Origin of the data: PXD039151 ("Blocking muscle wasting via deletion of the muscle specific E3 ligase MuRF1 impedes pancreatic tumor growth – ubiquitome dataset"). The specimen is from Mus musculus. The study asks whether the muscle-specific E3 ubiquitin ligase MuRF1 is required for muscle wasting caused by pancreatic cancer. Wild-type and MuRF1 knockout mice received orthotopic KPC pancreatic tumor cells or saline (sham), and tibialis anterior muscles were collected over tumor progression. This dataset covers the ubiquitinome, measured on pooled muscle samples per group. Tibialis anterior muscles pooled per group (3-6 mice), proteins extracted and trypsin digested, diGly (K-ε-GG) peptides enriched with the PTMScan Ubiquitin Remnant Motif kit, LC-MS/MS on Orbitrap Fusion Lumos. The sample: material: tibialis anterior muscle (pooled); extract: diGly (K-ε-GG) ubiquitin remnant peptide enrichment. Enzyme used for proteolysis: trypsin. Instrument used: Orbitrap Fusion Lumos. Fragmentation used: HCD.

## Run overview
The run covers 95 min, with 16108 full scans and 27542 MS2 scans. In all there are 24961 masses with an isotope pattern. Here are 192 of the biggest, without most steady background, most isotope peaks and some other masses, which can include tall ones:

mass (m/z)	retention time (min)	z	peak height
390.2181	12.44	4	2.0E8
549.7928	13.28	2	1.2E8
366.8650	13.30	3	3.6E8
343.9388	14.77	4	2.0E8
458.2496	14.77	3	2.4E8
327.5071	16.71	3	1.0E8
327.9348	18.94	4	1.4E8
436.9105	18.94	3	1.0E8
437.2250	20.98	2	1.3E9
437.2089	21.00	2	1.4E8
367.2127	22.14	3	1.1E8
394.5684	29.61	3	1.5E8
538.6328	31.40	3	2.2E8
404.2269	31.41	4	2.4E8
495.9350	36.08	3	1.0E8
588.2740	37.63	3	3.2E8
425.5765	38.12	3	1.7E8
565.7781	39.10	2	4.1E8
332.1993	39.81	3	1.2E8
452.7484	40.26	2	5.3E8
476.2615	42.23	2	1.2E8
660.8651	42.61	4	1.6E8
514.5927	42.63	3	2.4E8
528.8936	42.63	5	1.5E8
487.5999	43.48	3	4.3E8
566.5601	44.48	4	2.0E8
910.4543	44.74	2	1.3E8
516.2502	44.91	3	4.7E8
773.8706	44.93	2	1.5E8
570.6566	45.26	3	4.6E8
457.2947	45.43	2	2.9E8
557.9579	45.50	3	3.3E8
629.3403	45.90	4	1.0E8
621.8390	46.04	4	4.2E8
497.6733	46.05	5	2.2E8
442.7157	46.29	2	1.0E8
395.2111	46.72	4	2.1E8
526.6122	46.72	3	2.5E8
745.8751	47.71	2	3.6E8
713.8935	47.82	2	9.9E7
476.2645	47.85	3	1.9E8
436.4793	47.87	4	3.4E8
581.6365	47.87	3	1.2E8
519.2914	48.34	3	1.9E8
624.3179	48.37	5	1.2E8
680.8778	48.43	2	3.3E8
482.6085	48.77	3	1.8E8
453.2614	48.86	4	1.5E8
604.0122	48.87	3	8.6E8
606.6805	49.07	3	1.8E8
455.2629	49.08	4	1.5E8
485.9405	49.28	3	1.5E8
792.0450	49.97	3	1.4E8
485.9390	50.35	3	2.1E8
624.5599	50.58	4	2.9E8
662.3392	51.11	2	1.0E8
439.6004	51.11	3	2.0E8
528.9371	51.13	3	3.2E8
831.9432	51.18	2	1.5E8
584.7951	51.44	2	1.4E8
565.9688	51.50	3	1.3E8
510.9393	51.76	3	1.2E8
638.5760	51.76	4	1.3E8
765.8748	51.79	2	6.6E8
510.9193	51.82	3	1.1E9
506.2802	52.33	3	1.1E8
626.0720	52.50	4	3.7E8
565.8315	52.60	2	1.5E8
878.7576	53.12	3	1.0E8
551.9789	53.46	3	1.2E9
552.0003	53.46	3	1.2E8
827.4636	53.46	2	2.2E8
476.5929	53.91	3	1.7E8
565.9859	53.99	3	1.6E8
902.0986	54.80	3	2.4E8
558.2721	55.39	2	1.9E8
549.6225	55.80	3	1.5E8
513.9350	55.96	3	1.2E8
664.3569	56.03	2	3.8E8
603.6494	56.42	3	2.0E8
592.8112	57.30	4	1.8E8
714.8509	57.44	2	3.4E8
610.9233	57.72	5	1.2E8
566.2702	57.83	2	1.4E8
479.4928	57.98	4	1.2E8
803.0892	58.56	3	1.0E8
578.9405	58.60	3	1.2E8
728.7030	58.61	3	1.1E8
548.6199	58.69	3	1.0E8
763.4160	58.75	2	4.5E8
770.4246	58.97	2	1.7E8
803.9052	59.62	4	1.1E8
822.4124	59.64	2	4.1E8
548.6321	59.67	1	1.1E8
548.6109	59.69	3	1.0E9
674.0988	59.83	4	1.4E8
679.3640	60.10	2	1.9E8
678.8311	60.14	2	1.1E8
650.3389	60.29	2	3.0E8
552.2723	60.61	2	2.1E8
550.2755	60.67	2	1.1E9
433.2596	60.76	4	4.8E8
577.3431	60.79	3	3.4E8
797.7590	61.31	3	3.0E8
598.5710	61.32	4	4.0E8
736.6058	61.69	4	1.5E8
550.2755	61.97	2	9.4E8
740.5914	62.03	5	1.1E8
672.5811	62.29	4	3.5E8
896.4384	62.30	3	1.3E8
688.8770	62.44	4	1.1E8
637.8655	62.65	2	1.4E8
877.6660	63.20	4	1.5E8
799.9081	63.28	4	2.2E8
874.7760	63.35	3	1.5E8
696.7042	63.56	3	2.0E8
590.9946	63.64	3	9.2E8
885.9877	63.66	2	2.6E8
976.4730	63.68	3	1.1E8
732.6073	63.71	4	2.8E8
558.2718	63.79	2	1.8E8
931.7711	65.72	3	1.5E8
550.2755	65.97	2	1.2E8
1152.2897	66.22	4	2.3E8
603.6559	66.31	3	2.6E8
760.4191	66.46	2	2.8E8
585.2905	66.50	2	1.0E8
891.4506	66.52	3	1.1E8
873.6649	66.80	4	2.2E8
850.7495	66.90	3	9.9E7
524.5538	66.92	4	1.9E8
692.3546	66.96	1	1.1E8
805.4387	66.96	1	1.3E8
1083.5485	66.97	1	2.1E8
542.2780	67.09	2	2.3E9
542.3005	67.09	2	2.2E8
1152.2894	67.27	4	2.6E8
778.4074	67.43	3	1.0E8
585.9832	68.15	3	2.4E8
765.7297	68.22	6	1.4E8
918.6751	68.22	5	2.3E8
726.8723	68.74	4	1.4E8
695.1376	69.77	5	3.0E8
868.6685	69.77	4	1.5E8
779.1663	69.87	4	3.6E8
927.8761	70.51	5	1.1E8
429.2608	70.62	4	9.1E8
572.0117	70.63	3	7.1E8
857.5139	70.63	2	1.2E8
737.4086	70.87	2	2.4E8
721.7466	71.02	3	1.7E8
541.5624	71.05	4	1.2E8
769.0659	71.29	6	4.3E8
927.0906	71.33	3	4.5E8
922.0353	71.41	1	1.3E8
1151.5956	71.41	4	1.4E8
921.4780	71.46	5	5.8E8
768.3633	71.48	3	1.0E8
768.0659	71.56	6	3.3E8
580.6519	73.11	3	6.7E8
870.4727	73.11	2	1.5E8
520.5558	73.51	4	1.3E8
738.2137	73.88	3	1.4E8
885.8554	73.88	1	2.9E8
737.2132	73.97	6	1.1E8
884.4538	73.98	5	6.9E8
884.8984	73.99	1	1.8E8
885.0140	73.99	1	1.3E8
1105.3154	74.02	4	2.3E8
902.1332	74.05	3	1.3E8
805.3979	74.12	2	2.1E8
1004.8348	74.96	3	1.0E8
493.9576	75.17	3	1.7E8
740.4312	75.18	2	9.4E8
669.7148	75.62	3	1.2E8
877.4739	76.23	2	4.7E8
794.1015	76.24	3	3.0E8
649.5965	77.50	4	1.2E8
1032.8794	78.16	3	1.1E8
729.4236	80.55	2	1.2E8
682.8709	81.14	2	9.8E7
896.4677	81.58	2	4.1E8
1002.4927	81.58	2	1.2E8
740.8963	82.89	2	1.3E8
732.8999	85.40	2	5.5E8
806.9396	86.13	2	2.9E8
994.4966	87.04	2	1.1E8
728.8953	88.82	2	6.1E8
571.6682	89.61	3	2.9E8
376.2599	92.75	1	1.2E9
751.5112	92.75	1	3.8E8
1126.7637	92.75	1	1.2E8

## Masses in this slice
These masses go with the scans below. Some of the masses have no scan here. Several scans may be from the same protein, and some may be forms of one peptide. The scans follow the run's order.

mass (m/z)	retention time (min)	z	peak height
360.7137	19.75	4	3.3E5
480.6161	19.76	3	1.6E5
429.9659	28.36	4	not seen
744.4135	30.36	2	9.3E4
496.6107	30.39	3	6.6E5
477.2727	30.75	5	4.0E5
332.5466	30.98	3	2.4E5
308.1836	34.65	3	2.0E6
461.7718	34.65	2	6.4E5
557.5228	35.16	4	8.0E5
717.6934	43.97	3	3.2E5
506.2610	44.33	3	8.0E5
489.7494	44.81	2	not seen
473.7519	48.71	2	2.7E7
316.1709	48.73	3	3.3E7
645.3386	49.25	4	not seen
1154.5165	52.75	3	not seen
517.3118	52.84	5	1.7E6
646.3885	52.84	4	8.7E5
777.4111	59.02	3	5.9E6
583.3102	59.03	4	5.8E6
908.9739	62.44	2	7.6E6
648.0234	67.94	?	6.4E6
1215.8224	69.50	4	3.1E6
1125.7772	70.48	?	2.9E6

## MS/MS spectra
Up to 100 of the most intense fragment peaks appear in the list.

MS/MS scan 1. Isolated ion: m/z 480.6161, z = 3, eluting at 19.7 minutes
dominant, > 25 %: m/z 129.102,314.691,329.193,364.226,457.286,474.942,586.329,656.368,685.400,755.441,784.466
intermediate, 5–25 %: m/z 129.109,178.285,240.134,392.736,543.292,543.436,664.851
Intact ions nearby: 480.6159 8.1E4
Peaks accounted for:
329.19  y3 +PGR
457.29  y4 +K
586.33  y5 +E
685.40  y6 +V
784.47  y7 +V
392.74  y7^2
543.29  b4
656.37  b5 +I
755.44  b6 +V
474.94  precursor-NH3^3
Peptide: KDGK(+114.04)IVVEKPGR (fairly high)
Source protein: Titin (Ttn, A2ASS6)

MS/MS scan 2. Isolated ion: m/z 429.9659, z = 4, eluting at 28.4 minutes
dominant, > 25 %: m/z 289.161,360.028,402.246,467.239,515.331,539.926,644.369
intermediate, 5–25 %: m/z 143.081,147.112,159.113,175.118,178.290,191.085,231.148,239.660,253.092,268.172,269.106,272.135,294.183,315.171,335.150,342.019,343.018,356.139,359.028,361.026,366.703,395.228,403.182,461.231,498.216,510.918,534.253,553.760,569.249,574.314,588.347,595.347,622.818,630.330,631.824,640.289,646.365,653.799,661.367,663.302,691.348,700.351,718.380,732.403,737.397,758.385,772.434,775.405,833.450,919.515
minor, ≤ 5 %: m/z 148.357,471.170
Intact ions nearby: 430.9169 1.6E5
Peaks accounted for:
147.11  y1 +K
294.18  y2 +F
395.23  y3 +T
595.35  y5 +SI
732.40  y6 +H
366.70  y6^2
833.45  y7 +T
574.31  y10^2 +EGK
631.82  y11^2 +D
700.35  y12^2 +H
467.24  y12^3
510.92  y13^3 +M
539.93  y14^3 +S
622.82  y11-H2O^2
691.35  y12-H2O^2
159.11  a2
356.14  internal-SMH
Peptide: VSMHDEGKTHSITFK (high)
Source protein: Titin (Ttn, A2ASS6)

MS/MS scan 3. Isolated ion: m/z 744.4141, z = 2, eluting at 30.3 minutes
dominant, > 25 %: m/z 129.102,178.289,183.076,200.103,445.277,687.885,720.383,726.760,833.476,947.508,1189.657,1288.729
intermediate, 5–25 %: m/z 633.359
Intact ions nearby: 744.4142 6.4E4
Peaks accounted for:
445.28  y4
633.36  y6 +ST
720.38  y7 +S
833.48  y8 +L
947.51  y9 +N
1189.66  y10 +K(+114.04)
1288.73  y11 +V
200.10  b2 +AQ
129.10  y1-H2O
183.08  b2-NH3
Peptide: AQVK(+114.04)NLSSTANLK (high)
Source protein: Titin (Ttn, A2ASS6)

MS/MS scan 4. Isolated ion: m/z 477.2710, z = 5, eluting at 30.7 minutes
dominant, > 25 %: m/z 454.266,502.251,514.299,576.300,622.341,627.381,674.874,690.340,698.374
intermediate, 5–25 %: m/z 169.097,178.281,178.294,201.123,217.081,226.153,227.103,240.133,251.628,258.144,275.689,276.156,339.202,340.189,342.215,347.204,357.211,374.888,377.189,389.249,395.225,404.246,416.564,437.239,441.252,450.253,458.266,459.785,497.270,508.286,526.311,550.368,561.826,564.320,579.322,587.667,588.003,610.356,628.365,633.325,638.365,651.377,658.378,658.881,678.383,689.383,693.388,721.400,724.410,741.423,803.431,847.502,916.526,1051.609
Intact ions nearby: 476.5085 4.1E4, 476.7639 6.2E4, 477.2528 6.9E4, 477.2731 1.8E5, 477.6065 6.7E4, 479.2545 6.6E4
Peaks accounted for:
276.16  y2 +EK
502.25  y4 +PE
251.63  y4^2
698.37  y6 +PV
1051.61  y9 +PKK
526.31  y9^2
561.83  y10^2 +A
374.89  y10^3
674.87  y12^2 +PE
450.25  y12^3
724.41  y13^2 +V
587.67  y15^3 +AK(+114.04)
916.53  y16^2 +A
357.21  b3 +KVE
454.27  b4 +P
693.39  b7 +PAA
347.20  b7^2
258.14  y2-H2O
339.20  b3-H2O
340.19  b3-NH3
437.24  b4-NH3
622.34  b11-NH3^2
169.10  internal-PA
226.15  internal-PK
227.10  internal-EP
240.13  internal-PAA
342.22  internal-K(+114.04)V
550.37  internal-PKKPV
579.32  internal-PPAAK(+114.04)
651.38  internal-PEAPKK
588.00  y15^3 iso1
Peptide: KVEPPAAK(+114.04)VPEAPKKPVPEEK (fairly high)
Source protein: Titin (Ttn, A2ASS6)

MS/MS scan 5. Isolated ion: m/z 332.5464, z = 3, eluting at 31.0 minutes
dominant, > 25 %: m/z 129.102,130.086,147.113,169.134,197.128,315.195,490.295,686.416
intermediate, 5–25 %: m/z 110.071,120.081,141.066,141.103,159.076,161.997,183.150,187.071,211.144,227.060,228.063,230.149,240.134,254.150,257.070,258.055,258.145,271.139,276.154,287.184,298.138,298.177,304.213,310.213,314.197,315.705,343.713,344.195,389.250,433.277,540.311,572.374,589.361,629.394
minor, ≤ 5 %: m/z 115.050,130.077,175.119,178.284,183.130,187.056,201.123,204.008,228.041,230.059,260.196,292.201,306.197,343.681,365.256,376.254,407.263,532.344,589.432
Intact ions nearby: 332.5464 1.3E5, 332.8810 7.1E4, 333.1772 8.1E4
Peaks accounted for:
147.11  y1 +K
389.25  y2 +K(+114.04)
490.30  y3 +T
589.36  y4 +V
686.42  y5 +P
343.71  y5^2
211.14  b2 +IP
310.21  b3 +V
407.26  b4 +P
129.10  y1-H2O
130.09  y1-NH3
292.20  b3-H2O
183.15  a2
298.18  internal-PVT
540.31  internal-PVTK(+114.04)
Peptide: IPVPVTK(+114.04)K (high)
Source protein: Titin (Ttn, A2ASS6)

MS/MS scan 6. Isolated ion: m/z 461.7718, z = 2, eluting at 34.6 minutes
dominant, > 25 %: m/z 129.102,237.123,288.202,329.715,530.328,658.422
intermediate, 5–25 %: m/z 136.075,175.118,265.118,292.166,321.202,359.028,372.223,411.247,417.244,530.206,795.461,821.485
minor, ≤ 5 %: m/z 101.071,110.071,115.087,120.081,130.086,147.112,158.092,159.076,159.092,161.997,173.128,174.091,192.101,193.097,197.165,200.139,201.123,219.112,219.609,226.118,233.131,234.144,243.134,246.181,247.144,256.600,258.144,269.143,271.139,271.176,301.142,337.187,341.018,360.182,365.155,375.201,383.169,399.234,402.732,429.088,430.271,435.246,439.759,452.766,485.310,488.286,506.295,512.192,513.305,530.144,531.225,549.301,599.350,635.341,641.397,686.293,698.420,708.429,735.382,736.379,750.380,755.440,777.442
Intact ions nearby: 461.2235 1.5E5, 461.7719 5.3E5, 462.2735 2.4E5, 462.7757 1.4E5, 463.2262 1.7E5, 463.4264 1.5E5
Peaks accounted for:
175.12  y1 +R
288.20  y2 +I
417.24  y3 +E
530.33  y4 +L
658.42  y5 +K
329.72  y5^2
821.49  y6 +Y
411.25  y6^2
265.12  b2 +TY
506.30  b4 +KL
635.34  b5 +E
158.09  y1-NH3
271.18  y2-NH3
399.23  y3-H2O
513.31  y4-NH3
641.40  y5-NH3
321.20  y5-NH3^2
402.73  y6-NH3^2
375.20  b3-H2O
488.29  b4-H2O
237.12  a2
452.77  precursor-H2O^2
243.13  internal-LE
292.17  internal-YK
136.08  imm Y
Peptide: TYKLEIR (high)
Source protein: Titin (Ttn, A2ASS6)

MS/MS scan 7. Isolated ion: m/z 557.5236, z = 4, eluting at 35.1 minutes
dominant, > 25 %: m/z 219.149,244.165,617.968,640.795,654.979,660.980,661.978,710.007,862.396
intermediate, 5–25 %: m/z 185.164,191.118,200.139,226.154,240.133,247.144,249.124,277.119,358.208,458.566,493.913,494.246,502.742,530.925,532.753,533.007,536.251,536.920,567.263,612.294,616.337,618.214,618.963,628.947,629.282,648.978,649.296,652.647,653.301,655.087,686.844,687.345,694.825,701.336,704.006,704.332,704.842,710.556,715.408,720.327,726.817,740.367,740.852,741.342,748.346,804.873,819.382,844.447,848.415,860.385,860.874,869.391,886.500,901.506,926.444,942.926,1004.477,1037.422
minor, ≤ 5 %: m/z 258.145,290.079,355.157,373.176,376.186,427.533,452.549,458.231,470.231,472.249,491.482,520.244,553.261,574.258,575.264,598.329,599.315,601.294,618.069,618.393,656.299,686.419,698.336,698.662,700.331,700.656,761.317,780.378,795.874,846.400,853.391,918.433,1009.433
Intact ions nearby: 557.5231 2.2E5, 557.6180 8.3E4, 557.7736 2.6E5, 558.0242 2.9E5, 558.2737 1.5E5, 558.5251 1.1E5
Peaks accounted for:
244.17  y2 +PK
616.34  y5 +SRE
715.41  y6 +V
358.21  y6^2
844.45  y7 +E
1004.48  y8 +C(+57.02)
502.74  y8^2
567.26  y9^2 +E
640.80  y10^2 +F
427.53  y10^3
704.84  y11^2 +K
470.23  y11^3
740.37  y12^2 +A
493.91  y12^3
804.87  y13^2 +E
536.92  y13^3
862.40  y14^2 +D
575.26  y14^3
926.44  y15^2 +K
617.97  y15^3
660.98  y16^3 +E
710.01  y17^3 +F
532.75  y17^4
247.14  b2 +VF
376.19  b3 +E
748.35  b6 +KDE
819.38  b7 +A
612.29  b10^2 +KFE
618.96  b15^3
661.98  b16^3 +E
226.15  y2-H2O
598.33  y5-H2O
599.32  y5-NH3
795.87  y13-H2O^2
853.39  y14-H2O^2
601.29  b5-H2O
219.15  a2
553.26  precursor-NH3^4
200.14  internal-AK
240.13  internal-EK-H2O
249.12  internal-FE-CO
258.15  internal-EK
277.12  internal-FE
290.08  internal-EC(+57.02)
472.25  internal-EVSR
494.25  y12^3 iso1
533.01  y17^4 iso1
Peptide: VFEKDEAKFEC(+57.02)EVSREPK (high)
Source protein: Titin (Ttn, A2ASS6)

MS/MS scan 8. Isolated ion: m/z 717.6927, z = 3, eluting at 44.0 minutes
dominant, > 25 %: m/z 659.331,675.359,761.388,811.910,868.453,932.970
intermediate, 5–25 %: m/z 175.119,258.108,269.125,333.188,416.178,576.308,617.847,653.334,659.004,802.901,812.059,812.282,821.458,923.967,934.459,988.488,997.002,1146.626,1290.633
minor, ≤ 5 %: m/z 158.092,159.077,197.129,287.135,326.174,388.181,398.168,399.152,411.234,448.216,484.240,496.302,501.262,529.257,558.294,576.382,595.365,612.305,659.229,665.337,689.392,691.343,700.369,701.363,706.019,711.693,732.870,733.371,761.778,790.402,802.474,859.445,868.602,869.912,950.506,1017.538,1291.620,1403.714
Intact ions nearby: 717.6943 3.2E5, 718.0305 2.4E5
Peaks accounted for:
175.12  y1 +R
333.19  y3 +GT
448.22  y4 +D
576.31  y5 +K
689.39  y6 +I
802.47  y7 +L
617.85  y10^2 +RFE
675.36  y11^2 +D
732.87  y12^2 +D
761.39  y13^2 +G
811.91  y14^2 +T
868.45  y15^2 +I
932.97  y16^2 +E
997.00  y17^2 +Q
159.08  b2 +GT
287.14  b3 +Q
416.18  b4 +E
529.26  b5 +I
158.09  y1-NH3
558.29  y5-H2O
802.90  y14-H2O^2
859.45  y15-H2O^2
923.97  y16-H2O^2
988.49  y17-NH3^2
269.13  b3-H2O
398.17  b4-H2O
399.15  b4-NH3
612.31  b6-H2O
388.18  a4
711.69  precursor-H2O^3
258.11  internal-QE
733.37  y12^2 iso1
Peptide: GTQEITGDDRFELIKDGTR (high)
Source protein: Titin (Ttn, A2ASS6)

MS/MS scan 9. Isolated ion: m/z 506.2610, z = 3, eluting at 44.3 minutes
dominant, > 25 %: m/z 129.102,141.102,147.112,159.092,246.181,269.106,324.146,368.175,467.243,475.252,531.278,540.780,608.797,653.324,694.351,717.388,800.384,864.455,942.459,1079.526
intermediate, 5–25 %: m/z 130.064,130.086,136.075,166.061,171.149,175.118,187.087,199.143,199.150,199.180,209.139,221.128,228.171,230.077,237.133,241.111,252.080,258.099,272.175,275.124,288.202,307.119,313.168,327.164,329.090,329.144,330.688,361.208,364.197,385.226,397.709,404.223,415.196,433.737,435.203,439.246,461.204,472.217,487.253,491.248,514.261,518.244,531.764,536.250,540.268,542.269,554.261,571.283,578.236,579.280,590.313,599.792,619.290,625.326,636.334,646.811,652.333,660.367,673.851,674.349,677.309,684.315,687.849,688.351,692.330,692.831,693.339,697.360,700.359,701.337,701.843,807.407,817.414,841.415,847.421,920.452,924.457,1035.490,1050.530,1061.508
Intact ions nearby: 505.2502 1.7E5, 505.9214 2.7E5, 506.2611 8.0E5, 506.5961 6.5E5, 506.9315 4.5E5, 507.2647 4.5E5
Peaks accounted for:
147.11  y1 +K
246.18  y2 +V
361.21  y3 +D
475.25  y4 +N
717.39  y5 +K(+114.04)
864.46  y6 +F
1050.53  y7 +W
269.11  b2 +MH
368.18  b3 +V
467.24  b4 +V
653.32  b5 +W
327.16  b5^2
800.38  b6 +F
129.10  y1-H2O
130.09  y1-NH3
228.17  y2-H2O
700.36  y5-NH3
241.11  a2
439.25  a4
625.33  a5
329.14  internal-NDV
385.23  internal-VVW
472.22  internal-K(+114.04)ND
571.28  internal-K(+114.04)NDV
159.09  imm W
Peptide: MHVVWFK(+114.04)NDVK (high)
Source protein: Titin (Ttn, A2ASS6)

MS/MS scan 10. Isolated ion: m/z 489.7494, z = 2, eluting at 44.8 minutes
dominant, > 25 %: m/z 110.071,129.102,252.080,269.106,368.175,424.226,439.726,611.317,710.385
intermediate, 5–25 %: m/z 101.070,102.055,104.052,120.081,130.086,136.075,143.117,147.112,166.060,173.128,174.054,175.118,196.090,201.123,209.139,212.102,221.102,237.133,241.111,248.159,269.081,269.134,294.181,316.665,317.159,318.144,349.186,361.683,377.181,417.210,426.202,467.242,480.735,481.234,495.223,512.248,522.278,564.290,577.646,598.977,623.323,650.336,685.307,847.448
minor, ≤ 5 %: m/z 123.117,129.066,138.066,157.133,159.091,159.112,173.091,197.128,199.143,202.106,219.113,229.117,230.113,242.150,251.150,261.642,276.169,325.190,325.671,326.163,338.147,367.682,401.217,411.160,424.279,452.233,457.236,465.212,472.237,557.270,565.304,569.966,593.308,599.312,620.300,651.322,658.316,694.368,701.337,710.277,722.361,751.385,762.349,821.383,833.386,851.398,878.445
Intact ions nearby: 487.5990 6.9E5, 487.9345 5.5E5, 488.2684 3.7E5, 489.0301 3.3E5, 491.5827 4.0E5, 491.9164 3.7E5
Against scan 9, this peptide measures about 538.28 Da lighter. Shared peaks include that scan's b2, b3, b4 and y1. Moved by the same mass: scan 9's y7 to 512.25 (y3 here).
Peaks accounted for:
147.11  y1 +K
294.18  y2 +F
512.25  y3 +W(+31.99)
611.32  y4 +V
710.39  y5 +V
847.45  y6 +H
424.23  y6^2
269.11  b2 +MH
368.18  b3 +V
467.24  b4 +V
685.31  b5 +W(+31.99)
129.10  y1-H2O
130.09  y1-NH3
276.17  y2-H2O
495.22  y3-NH3
593.31  y4-H2O
241.11  a2
481.23  precursor-NH3^2
199.14  internal-VV
209.14  internal-HV-CO
237.13  internal-HV
318.14  internal-VW(+31.99)
417.21  internal-VVW(+31.99)
465.21  internal-VW(+31.99)F
104.05  imm M
110.07  imm H
120.08  imm F
159.09  imm W
Peptide: MHVVW(+31.99)FK (fairly high)
Source protein: Titin (Ttn, A2ASS6)

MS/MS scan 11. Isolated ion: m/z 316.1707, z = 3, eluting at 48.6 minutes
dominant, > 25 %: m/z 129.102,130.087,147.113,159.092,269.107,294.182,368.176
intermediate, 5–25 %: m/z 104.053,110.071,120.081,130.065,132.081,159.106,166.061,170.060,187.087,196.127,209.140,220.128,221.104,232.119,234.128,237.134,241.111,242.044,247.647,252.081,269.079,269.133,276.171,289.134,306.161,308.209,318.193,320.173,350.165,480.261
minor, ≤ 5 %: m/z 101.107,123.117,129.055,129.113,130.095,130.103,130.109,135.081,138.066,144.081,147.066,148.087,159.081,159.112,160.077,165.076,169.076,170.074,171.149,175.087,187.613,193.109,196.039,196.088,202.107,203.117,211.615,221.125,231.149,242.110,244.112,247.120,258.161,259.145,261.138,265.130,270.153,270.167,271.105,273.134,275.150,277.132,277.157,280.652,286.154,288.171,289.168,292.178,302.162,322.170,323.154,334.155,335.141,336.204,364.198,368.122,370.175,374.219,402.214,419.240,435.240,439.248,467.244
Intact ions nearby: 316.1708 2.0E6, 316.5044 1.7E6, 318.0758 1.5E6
Compared with scan 10, the neutral mass is about 31.99 Da lighter. Shared peaks include scan 10's b2, b3, b4, y1 and y2. Shifted by that mass: scan 10's y3 to 480.26.
Peaks accounted for:
147.11  y1 +K
294.18  y2 +F
480.26  y3 +W
269.11  b2 +MH
368.18  b3 +V
467.24  b4 +V
234.13  b4^2
129.10  y1-H2O
130.09  y1-NH3
276.17  y2-H2O
277.16  y2-NH3
232.12  y3-NH3^2
350.17  b3-H2O
241.11  a2
439.25  a4
209.14  internal-HV-CO
237.13  internal-HV
258.16  internal-VW-CO
286.15  internal-VW
306.16  internal-WF-CO
334.16  internal-WF
336.20  internal-HVV
101.11  imm K
104.05  imm M
110.07  imm H
120.08  imm F
159.09  imm W
Peptide: MHVVWFK (high)
Source protein: Titin (Ttn, A2ASS6)

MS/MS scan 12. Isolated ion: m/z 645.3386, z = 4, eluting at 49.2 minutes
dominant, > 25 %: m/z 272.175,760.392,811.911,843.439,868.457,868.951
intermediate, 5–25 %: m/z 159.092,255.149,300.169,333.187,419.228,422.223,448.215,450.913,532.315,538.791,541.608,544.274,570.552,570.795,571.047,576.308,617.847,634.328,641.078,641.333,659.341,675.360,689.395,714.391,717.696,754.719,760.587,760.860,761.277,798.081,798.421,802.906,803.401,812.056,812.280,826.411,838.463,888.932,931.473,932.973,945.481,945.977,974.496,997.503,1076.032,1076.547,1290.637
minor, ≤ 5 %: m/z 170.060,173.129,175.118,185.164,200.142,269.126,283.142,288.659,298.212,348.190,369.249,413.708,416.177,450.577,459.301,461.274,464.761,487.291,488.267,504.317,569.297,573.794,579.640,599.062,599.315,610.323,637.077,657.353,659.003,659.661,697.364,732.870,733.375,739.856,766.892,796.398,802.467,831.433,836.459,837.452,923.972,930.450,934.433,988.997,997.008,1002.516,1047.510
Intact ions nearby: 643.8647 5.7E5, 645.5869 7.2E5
Against scan 8, this peptide measures about 427.27 Da heavier. The peaks in common include that scan's y7, y10^2, y11^2, y12^2, y14^2, y15^2, y16^2 and y17^2. Shifted by that mass: scan 8's b3 to 714.39 (b6 here), b4 to 843.44 (b7 here).
Peaks accounted for:
175.12  y1 +R
333.19  y3 +GT
448.22  y4 +D
576.31  y5 +K
288.66  y5^2
689.40  y6 +I
802.47  y7 +L
617.85  y10^2 +RFE
675.36  y11^2 +D
450.58  y11^3
732.87  y12^2 +D
811.91  y14^2 +TG
541.61  y14^3
868.46  y15^2 +I
932.97  y16^2 +E
997.01  y17^2 +Q
1047.51  y18^2 +T
1076.03  y19^2 +G
717.70  y19^3
760.39  y20^3 +K
798.08  y21^3 +L
300.17  b2 +WL
714.39  b6
843.44  b7 +E
422.22  b7^2
888.93  b15^2
945.48  b16^2 +L
802.91  y14-H2O^2
803.40  y14-NH3^2
923.97  y16-H2O^2
697.36  b6-NH3
826.41  b7-NH3
413.71  b7-NH3^2
272.18  a2
641.08  precursor-NH3^4
416.18  internal-GTQE
159.09  imm W
450.91  y11^3 iso1
641.33  precursor-NH3^4 iso1
733.38  y12^2 iso1
798.42  y21^3 iso1
868.95  y15^2 iso1
945.98  b16^2 iso1
997.50  y17^2 iso1
Peptide: WLKGTQEITGDDRFELIKDGTR (high)
Source protein: Titin (Ttn, A2ASS6)

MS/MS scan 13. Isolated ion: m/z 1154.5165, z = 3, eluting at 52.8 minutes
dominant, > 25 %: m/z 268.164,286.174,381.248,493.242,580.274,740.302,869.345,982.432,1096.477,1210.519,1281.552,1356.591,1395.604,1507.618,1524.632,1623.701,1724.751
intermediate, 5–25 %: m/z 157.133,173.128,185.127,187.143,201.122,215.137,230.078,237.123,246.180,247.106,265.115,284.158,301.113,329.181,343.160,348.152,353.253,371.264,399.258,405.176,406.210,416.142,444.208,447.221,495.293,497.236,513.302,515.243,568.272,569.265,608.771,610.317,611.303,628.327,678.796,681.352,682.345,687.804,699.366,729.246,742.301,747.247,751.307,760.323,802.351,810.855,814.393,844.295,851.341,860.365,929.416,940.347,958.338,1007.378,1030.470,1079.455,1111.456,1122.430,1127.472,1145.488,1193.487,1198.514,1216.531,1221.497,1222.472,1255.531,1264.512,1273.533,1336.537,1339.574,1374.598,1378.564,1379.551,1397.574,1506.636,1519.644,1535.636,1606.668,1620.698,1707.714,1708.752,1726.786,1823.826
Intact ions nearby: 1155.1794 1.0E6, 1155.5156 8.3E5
Peaks accounted for:
246.18  y2 +VK
406.21  y3 +C(+57.02)
493.24  y4 +S
580.27  y5 +S
740.30  y6 +C(+57.02)
869.35  y7 +E
982.43  y8 +L
1096.48  y9 +N
1210.52  y10 +N
1281.55  y11 +A
1395.60  y12 +N
1524.63  y13 +E
1623.70  y14 +V
1724.75  y15 +T
1823.83  y16 +V
185.13  b2 +AL
286.17  b3 +T
399.26  b4 +I
513.30  b5 +N
628.33  b6 +D
699.37  b7 +A
814.39  b8 +D
929.42  b9 +D
1030.47  b10 +T
1145.49  b11 +D
1216.53  b12 +A
1273.53  b13 +G
1374.60  b14 +T
851.34  y7-H2O
1079.46  y9-NH3
1193.49  y10-NH3
1264.51  y11-NH3
1378.56  y12-NH3
1506.64  y13-H2O
1507.62  y13-NH3
1606.67  y14-NH3
1707.71  y15-NH3
268.16  b3-H2O
381.25  b4-H2O
495.29  b5-H2O
610.32  b6-H2O
611.30  b6-NH3
681.35  b7-H2O
682.35  b7-NH3
1127.47  b11-H2O
1198.51  b12-H2O
1255.53  b13-H2O
1356.59  b14-H2O
1519.64  b15-H2O
1620.70  b16-H2O
157.13  a2
371.26  a4
173.13  internal-TV-CO
187.14  internal-LT-CO
201.12  internal-TV
215.14  internal-LT
230.08  internal-ND
237.12  internal-TY-CO
247.11  internal-TY-H2O
265.12  internal-TY
301.11  internal-NDA
329.18  internal-TIN
343.16  internal-IND
416.14  internal-NDAD
444.21  internal-TIND
Peptide: ALTINDADDTDAGTYTVTVENANNLEC(+57.02)SSC(+57.02)VK (high)
Source protein: Titin (Ttn, A2ASS6)

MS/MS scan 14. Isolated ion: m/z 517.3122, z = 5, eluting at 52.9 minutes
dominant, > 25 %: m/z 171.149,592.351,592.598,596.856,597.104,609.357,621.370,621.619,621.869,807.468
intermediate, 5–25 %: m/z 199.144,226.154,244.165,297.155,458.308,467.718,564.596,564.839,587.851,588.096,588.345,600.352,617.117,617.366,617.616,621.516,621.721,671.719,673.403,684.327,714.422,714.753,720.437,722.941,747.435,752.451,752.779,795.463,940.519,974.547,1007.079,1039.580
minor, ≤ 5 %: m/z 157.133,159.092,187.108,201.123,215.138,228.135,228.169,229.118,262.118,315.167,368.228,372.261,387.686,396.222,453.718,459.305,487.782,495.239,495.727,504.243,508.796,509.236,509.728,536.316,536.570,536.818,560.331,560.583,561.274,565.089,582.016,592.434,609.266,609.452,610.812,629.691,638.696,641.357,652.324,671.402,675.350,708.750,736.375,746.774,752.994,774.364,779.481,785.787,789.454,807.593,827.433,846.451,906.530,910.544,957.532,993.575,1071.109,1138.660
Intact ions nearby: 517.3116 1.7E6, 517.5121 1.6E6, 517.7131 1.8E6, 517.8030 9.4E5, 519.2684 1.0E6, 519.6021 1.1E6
Peaks accounted for:
244.17  y2 +PK
372.26  y3 +K
609.36  y10^2
673.40  y11^2 +K
722.94  y12^2 +V
779.48  y13^2 +L
582.02  y14^3 +W
714.75  y17^3 +IRE
752.45  y18^3 +I
795.46  y19^3 +E
199.14  b2 +VV
1138.66  b9
226.15  y2-H2O
600.35  y10-H2O^2
714.42  y12-NH3^2
171.15  a2
159.09  imm W
752.78  y18^3 iso1
Peptide: VVEIIREWLVKPIRDQHVKPK (high)
Source protein: Titin (Ttn, A2ASS6)
Probably co-isolated: AGVSVYGIIR (2+), giving b3 228.14, b4 315.17, y4 458.31, y5 621.37, y6 720.44, y7 807.47

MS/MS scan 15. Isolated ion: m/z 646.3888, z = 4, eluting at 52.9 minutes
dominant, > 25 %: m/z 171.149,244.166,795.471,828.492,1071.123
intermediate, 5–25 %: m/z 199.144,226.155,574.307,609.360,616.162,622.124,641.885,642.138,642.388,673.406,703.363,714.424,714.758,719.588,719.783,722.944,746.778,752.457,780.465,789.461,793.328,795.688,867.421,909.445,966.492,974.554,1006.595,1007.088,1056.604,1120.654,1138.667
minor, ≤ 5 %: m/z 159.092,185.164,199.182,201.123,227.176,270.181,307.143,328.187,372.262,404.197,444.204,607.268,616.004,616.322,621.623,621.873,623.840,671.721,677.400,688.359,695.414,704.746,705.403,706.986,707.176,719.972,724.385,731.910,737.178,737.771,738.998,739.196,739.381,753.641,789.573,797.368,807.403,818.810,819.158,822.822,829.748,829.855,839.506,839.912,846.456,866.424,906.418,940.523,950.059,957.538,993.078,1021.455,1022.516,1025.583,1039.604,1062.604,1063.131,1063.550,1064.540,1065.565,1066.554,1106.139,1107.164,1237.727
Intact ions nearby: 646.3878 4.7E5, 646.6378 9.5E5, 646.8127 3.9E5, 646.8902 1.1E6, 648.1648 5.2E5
The same neutral mass as scan 14, at another charge and at about the same time. The peaks in common include that scan's y2, y3, y10^2, y11^2, y12^2, y17^3, y18^3 and y19^3.
Peaks accounted for:
244.17  y2 +PK
372.26  y3 +K
1120.65  y9
609.36  y10^2 +P
673.41  y11^2 +K
722.94  y12^2 +V
714.76  y17^3
752.46  y18^3 +I
795.47  y19^3 +E
828.49  y20^3 +V
621.62  y20^4
199.14  b2 +VV
328.19  b3 +E
839.51  b7
1025.58  b8 +W
1138.67  b9 +L
1237.73  b10 +V
1056.60  b17^2
704.75  b17^3
1106.14  b18^2 +V
737.77  b18^3
780.47  b19^3 +K
226.16  y2-H2O
714.42  y12-NH3^2
1006.60  y16-NH3^2
1063.13  y17-NH3^2
171.15  a2
641.89  precursor-H2O^4
642.14  precursor-NH3^4
199.18  internal-II-CO
227.18  internal-II
159.09  imm W
621.87  y20^4 iso1
622.12  y20^4 iso2
642.39  precursor-NH3^4 iso1
1007.09  y16-NH3^2 iso1
Peptide: VVEIIREWLVKPIRDQHVKPK (high)
Source protein: Titin (Ttn, A2ASS6)

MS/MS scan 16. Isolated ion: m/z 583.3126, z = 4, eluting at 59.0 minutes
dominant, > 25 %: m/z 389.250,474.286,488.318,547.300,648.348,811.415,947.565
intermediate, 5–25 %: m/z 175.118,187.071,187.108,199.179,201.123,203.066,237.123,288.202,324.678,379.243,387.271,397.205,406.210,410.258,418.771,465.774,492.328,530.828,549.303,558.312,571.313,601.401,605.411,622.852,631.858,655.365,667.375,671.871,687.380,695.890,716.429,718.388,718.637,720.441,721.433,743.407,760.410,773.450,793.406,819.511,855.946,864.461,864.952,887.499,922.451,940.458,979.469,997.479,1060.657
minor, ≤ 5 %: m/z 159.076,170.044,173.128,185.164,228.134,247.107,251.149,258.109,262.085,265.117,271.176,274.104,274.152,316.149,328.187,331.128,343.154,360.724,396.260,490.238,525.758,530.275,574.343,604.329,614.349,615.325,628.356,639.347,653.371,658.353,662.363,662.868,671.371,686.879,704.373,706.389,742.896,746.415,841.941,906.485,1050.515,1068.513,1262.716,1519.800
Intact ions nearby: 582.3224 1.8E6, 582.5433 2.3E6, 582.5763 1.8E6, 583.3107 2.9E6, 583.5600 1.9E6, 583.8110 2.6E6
Peaks accounted for:
175.12  y1 +R
288.20  y2 +L
387.27  y3 +V
547.30  y4 +C(+57.02)
274.15  y4^2
648.35  y5 +T
324.68  y5^2
811.42  y6 +Y
406.21  y6^2
940.46  y7 +E
997.48  y8 +G
1068.51  y9 +A
379.24  b3 +KLH
492.33  b4 +I
605.41  b5 +I
720.44  b6 +D
360.72  b6^2
819.51  b7 +V
410.26  b7^2
947.57  b8 +Q
474.29  b8^2
1060.66  b9 +L
530.83  b9^2
574.34  b10^2 +S
1262.72  b11 +D
631.86  b11^2
667.38  b12^2 +A
695.89  b13^2 +G
1519.80  b14 +E
760.41  b14^2
841.94  b15^2 +Y
271.18  y2-NH3
530.28  y4-NH3
793.41  y6-H2O
397.21  y6-H2O^2
922.45  y7-H2O
979.47  y8-H2O
490.24  y8-H2O^2
1050.52  y9-H2O
525.76  y9-H2O^2
465.77  b8-NH3^2
622.85  b11-H2O^2
686.88  b13-H2O^2
687.38  b13-NH3^2
159.08  internal-DA-CO
173.13  internal-LS-CO
187.07  internal-DA
201.12  internal-LS
203.07  internal-SD
228.13  internal-VQ
237.12  internal-YT-CO
247.11  internal-YT-H2O
251.15  internal-LH
258.11  internal-AGE
262.09  internal-TC(+57.02)
265.12  internal-YT
274.10  internal-SDA
316.15  internal-LSD
328.19  internal-IDV
Peptide: KLHIIDVQLSDAGEYTC(+57.02)VLR (high)
Source protein: Titin (Ttn, A2ASS6)

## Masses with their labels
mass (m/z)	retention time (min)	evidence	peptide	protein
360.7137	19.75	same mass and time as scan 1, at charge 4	KDGK(+114.04)IVVEKPGR	Ttn
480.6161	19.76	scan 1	KDGK(+114.04)IVVEKPGR	Ttn
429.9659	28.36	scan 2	VSMHDEGKTHSITFK	Ttn
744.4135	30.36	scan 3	AQVK(+114.04)NLSSTANLK	Ttn
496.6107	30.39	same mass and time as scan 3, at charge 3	AQVK(+114.04)NLSSTANLK	Ttn
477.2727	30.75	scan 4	KVEPPAAK(+114.04)VPEAPKKPVPEEK	Ttn
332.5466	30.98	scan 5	IPVPVTK(+114.04)K	Ttn
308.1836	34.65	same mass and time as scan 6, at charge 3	TYKLEIR	Ttn
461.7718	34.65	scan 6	TYKLEIR	Ttn
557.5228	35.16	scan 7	VFEKDEAKFEC(+57.02)EVSREPK	Ttn
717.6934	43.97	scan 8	GTQEITGDDRFELIKDGTR	Ttn
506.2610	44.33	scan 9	MHVVWFK(+114.04)NDVK	Ttn
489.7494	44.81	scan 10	MHVVW(+31.99)FK	Ttn
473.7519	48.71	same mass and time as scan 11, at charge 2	MHVVWFK	Ttn
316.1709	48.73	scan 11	MHVVWFK	Ttn
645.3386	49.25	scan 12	WLKGTQEITGDDRFELIKDGTR	Ttn
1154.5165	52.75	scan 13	ALTINDADDTDAGTYTVTVENANNLEC(+57.02)SSC(+57.02)VK	Ttn
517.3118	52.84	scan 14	VVEIIREWLVKPIRDQHVKPK	Ttn
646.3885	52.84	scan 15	VVEIIREWLVKPIRDQHVKPK	Ttn
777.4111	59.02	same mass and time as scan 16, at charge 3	KLHIIDVQLSDAGEYTC(+57.02)VLR	Ttn
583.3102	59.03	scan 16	KLHIIDVQLSDAGEYTC(+57.02)VLR	Ttn
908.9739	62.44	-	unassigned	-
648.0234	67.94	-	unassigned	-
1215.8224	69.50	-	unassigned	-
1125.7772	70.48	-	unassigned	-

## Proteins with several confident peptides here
- Scans 1, 2, 3, 4, 5, 6, 7, 8, 9, 10, 11, 12, 13, 14, 15 and 16: 14 peptides of Titin (Ttn, A2ASS6). These scans cover residues 10194-10214, 10244-10251, 12963-12982, 13035-13046, 13057-13109, 13391-13401, 13416-13422, 13434-13446, 13640-13657, 13661-13682 and 13763-13777 of its 35213 residues.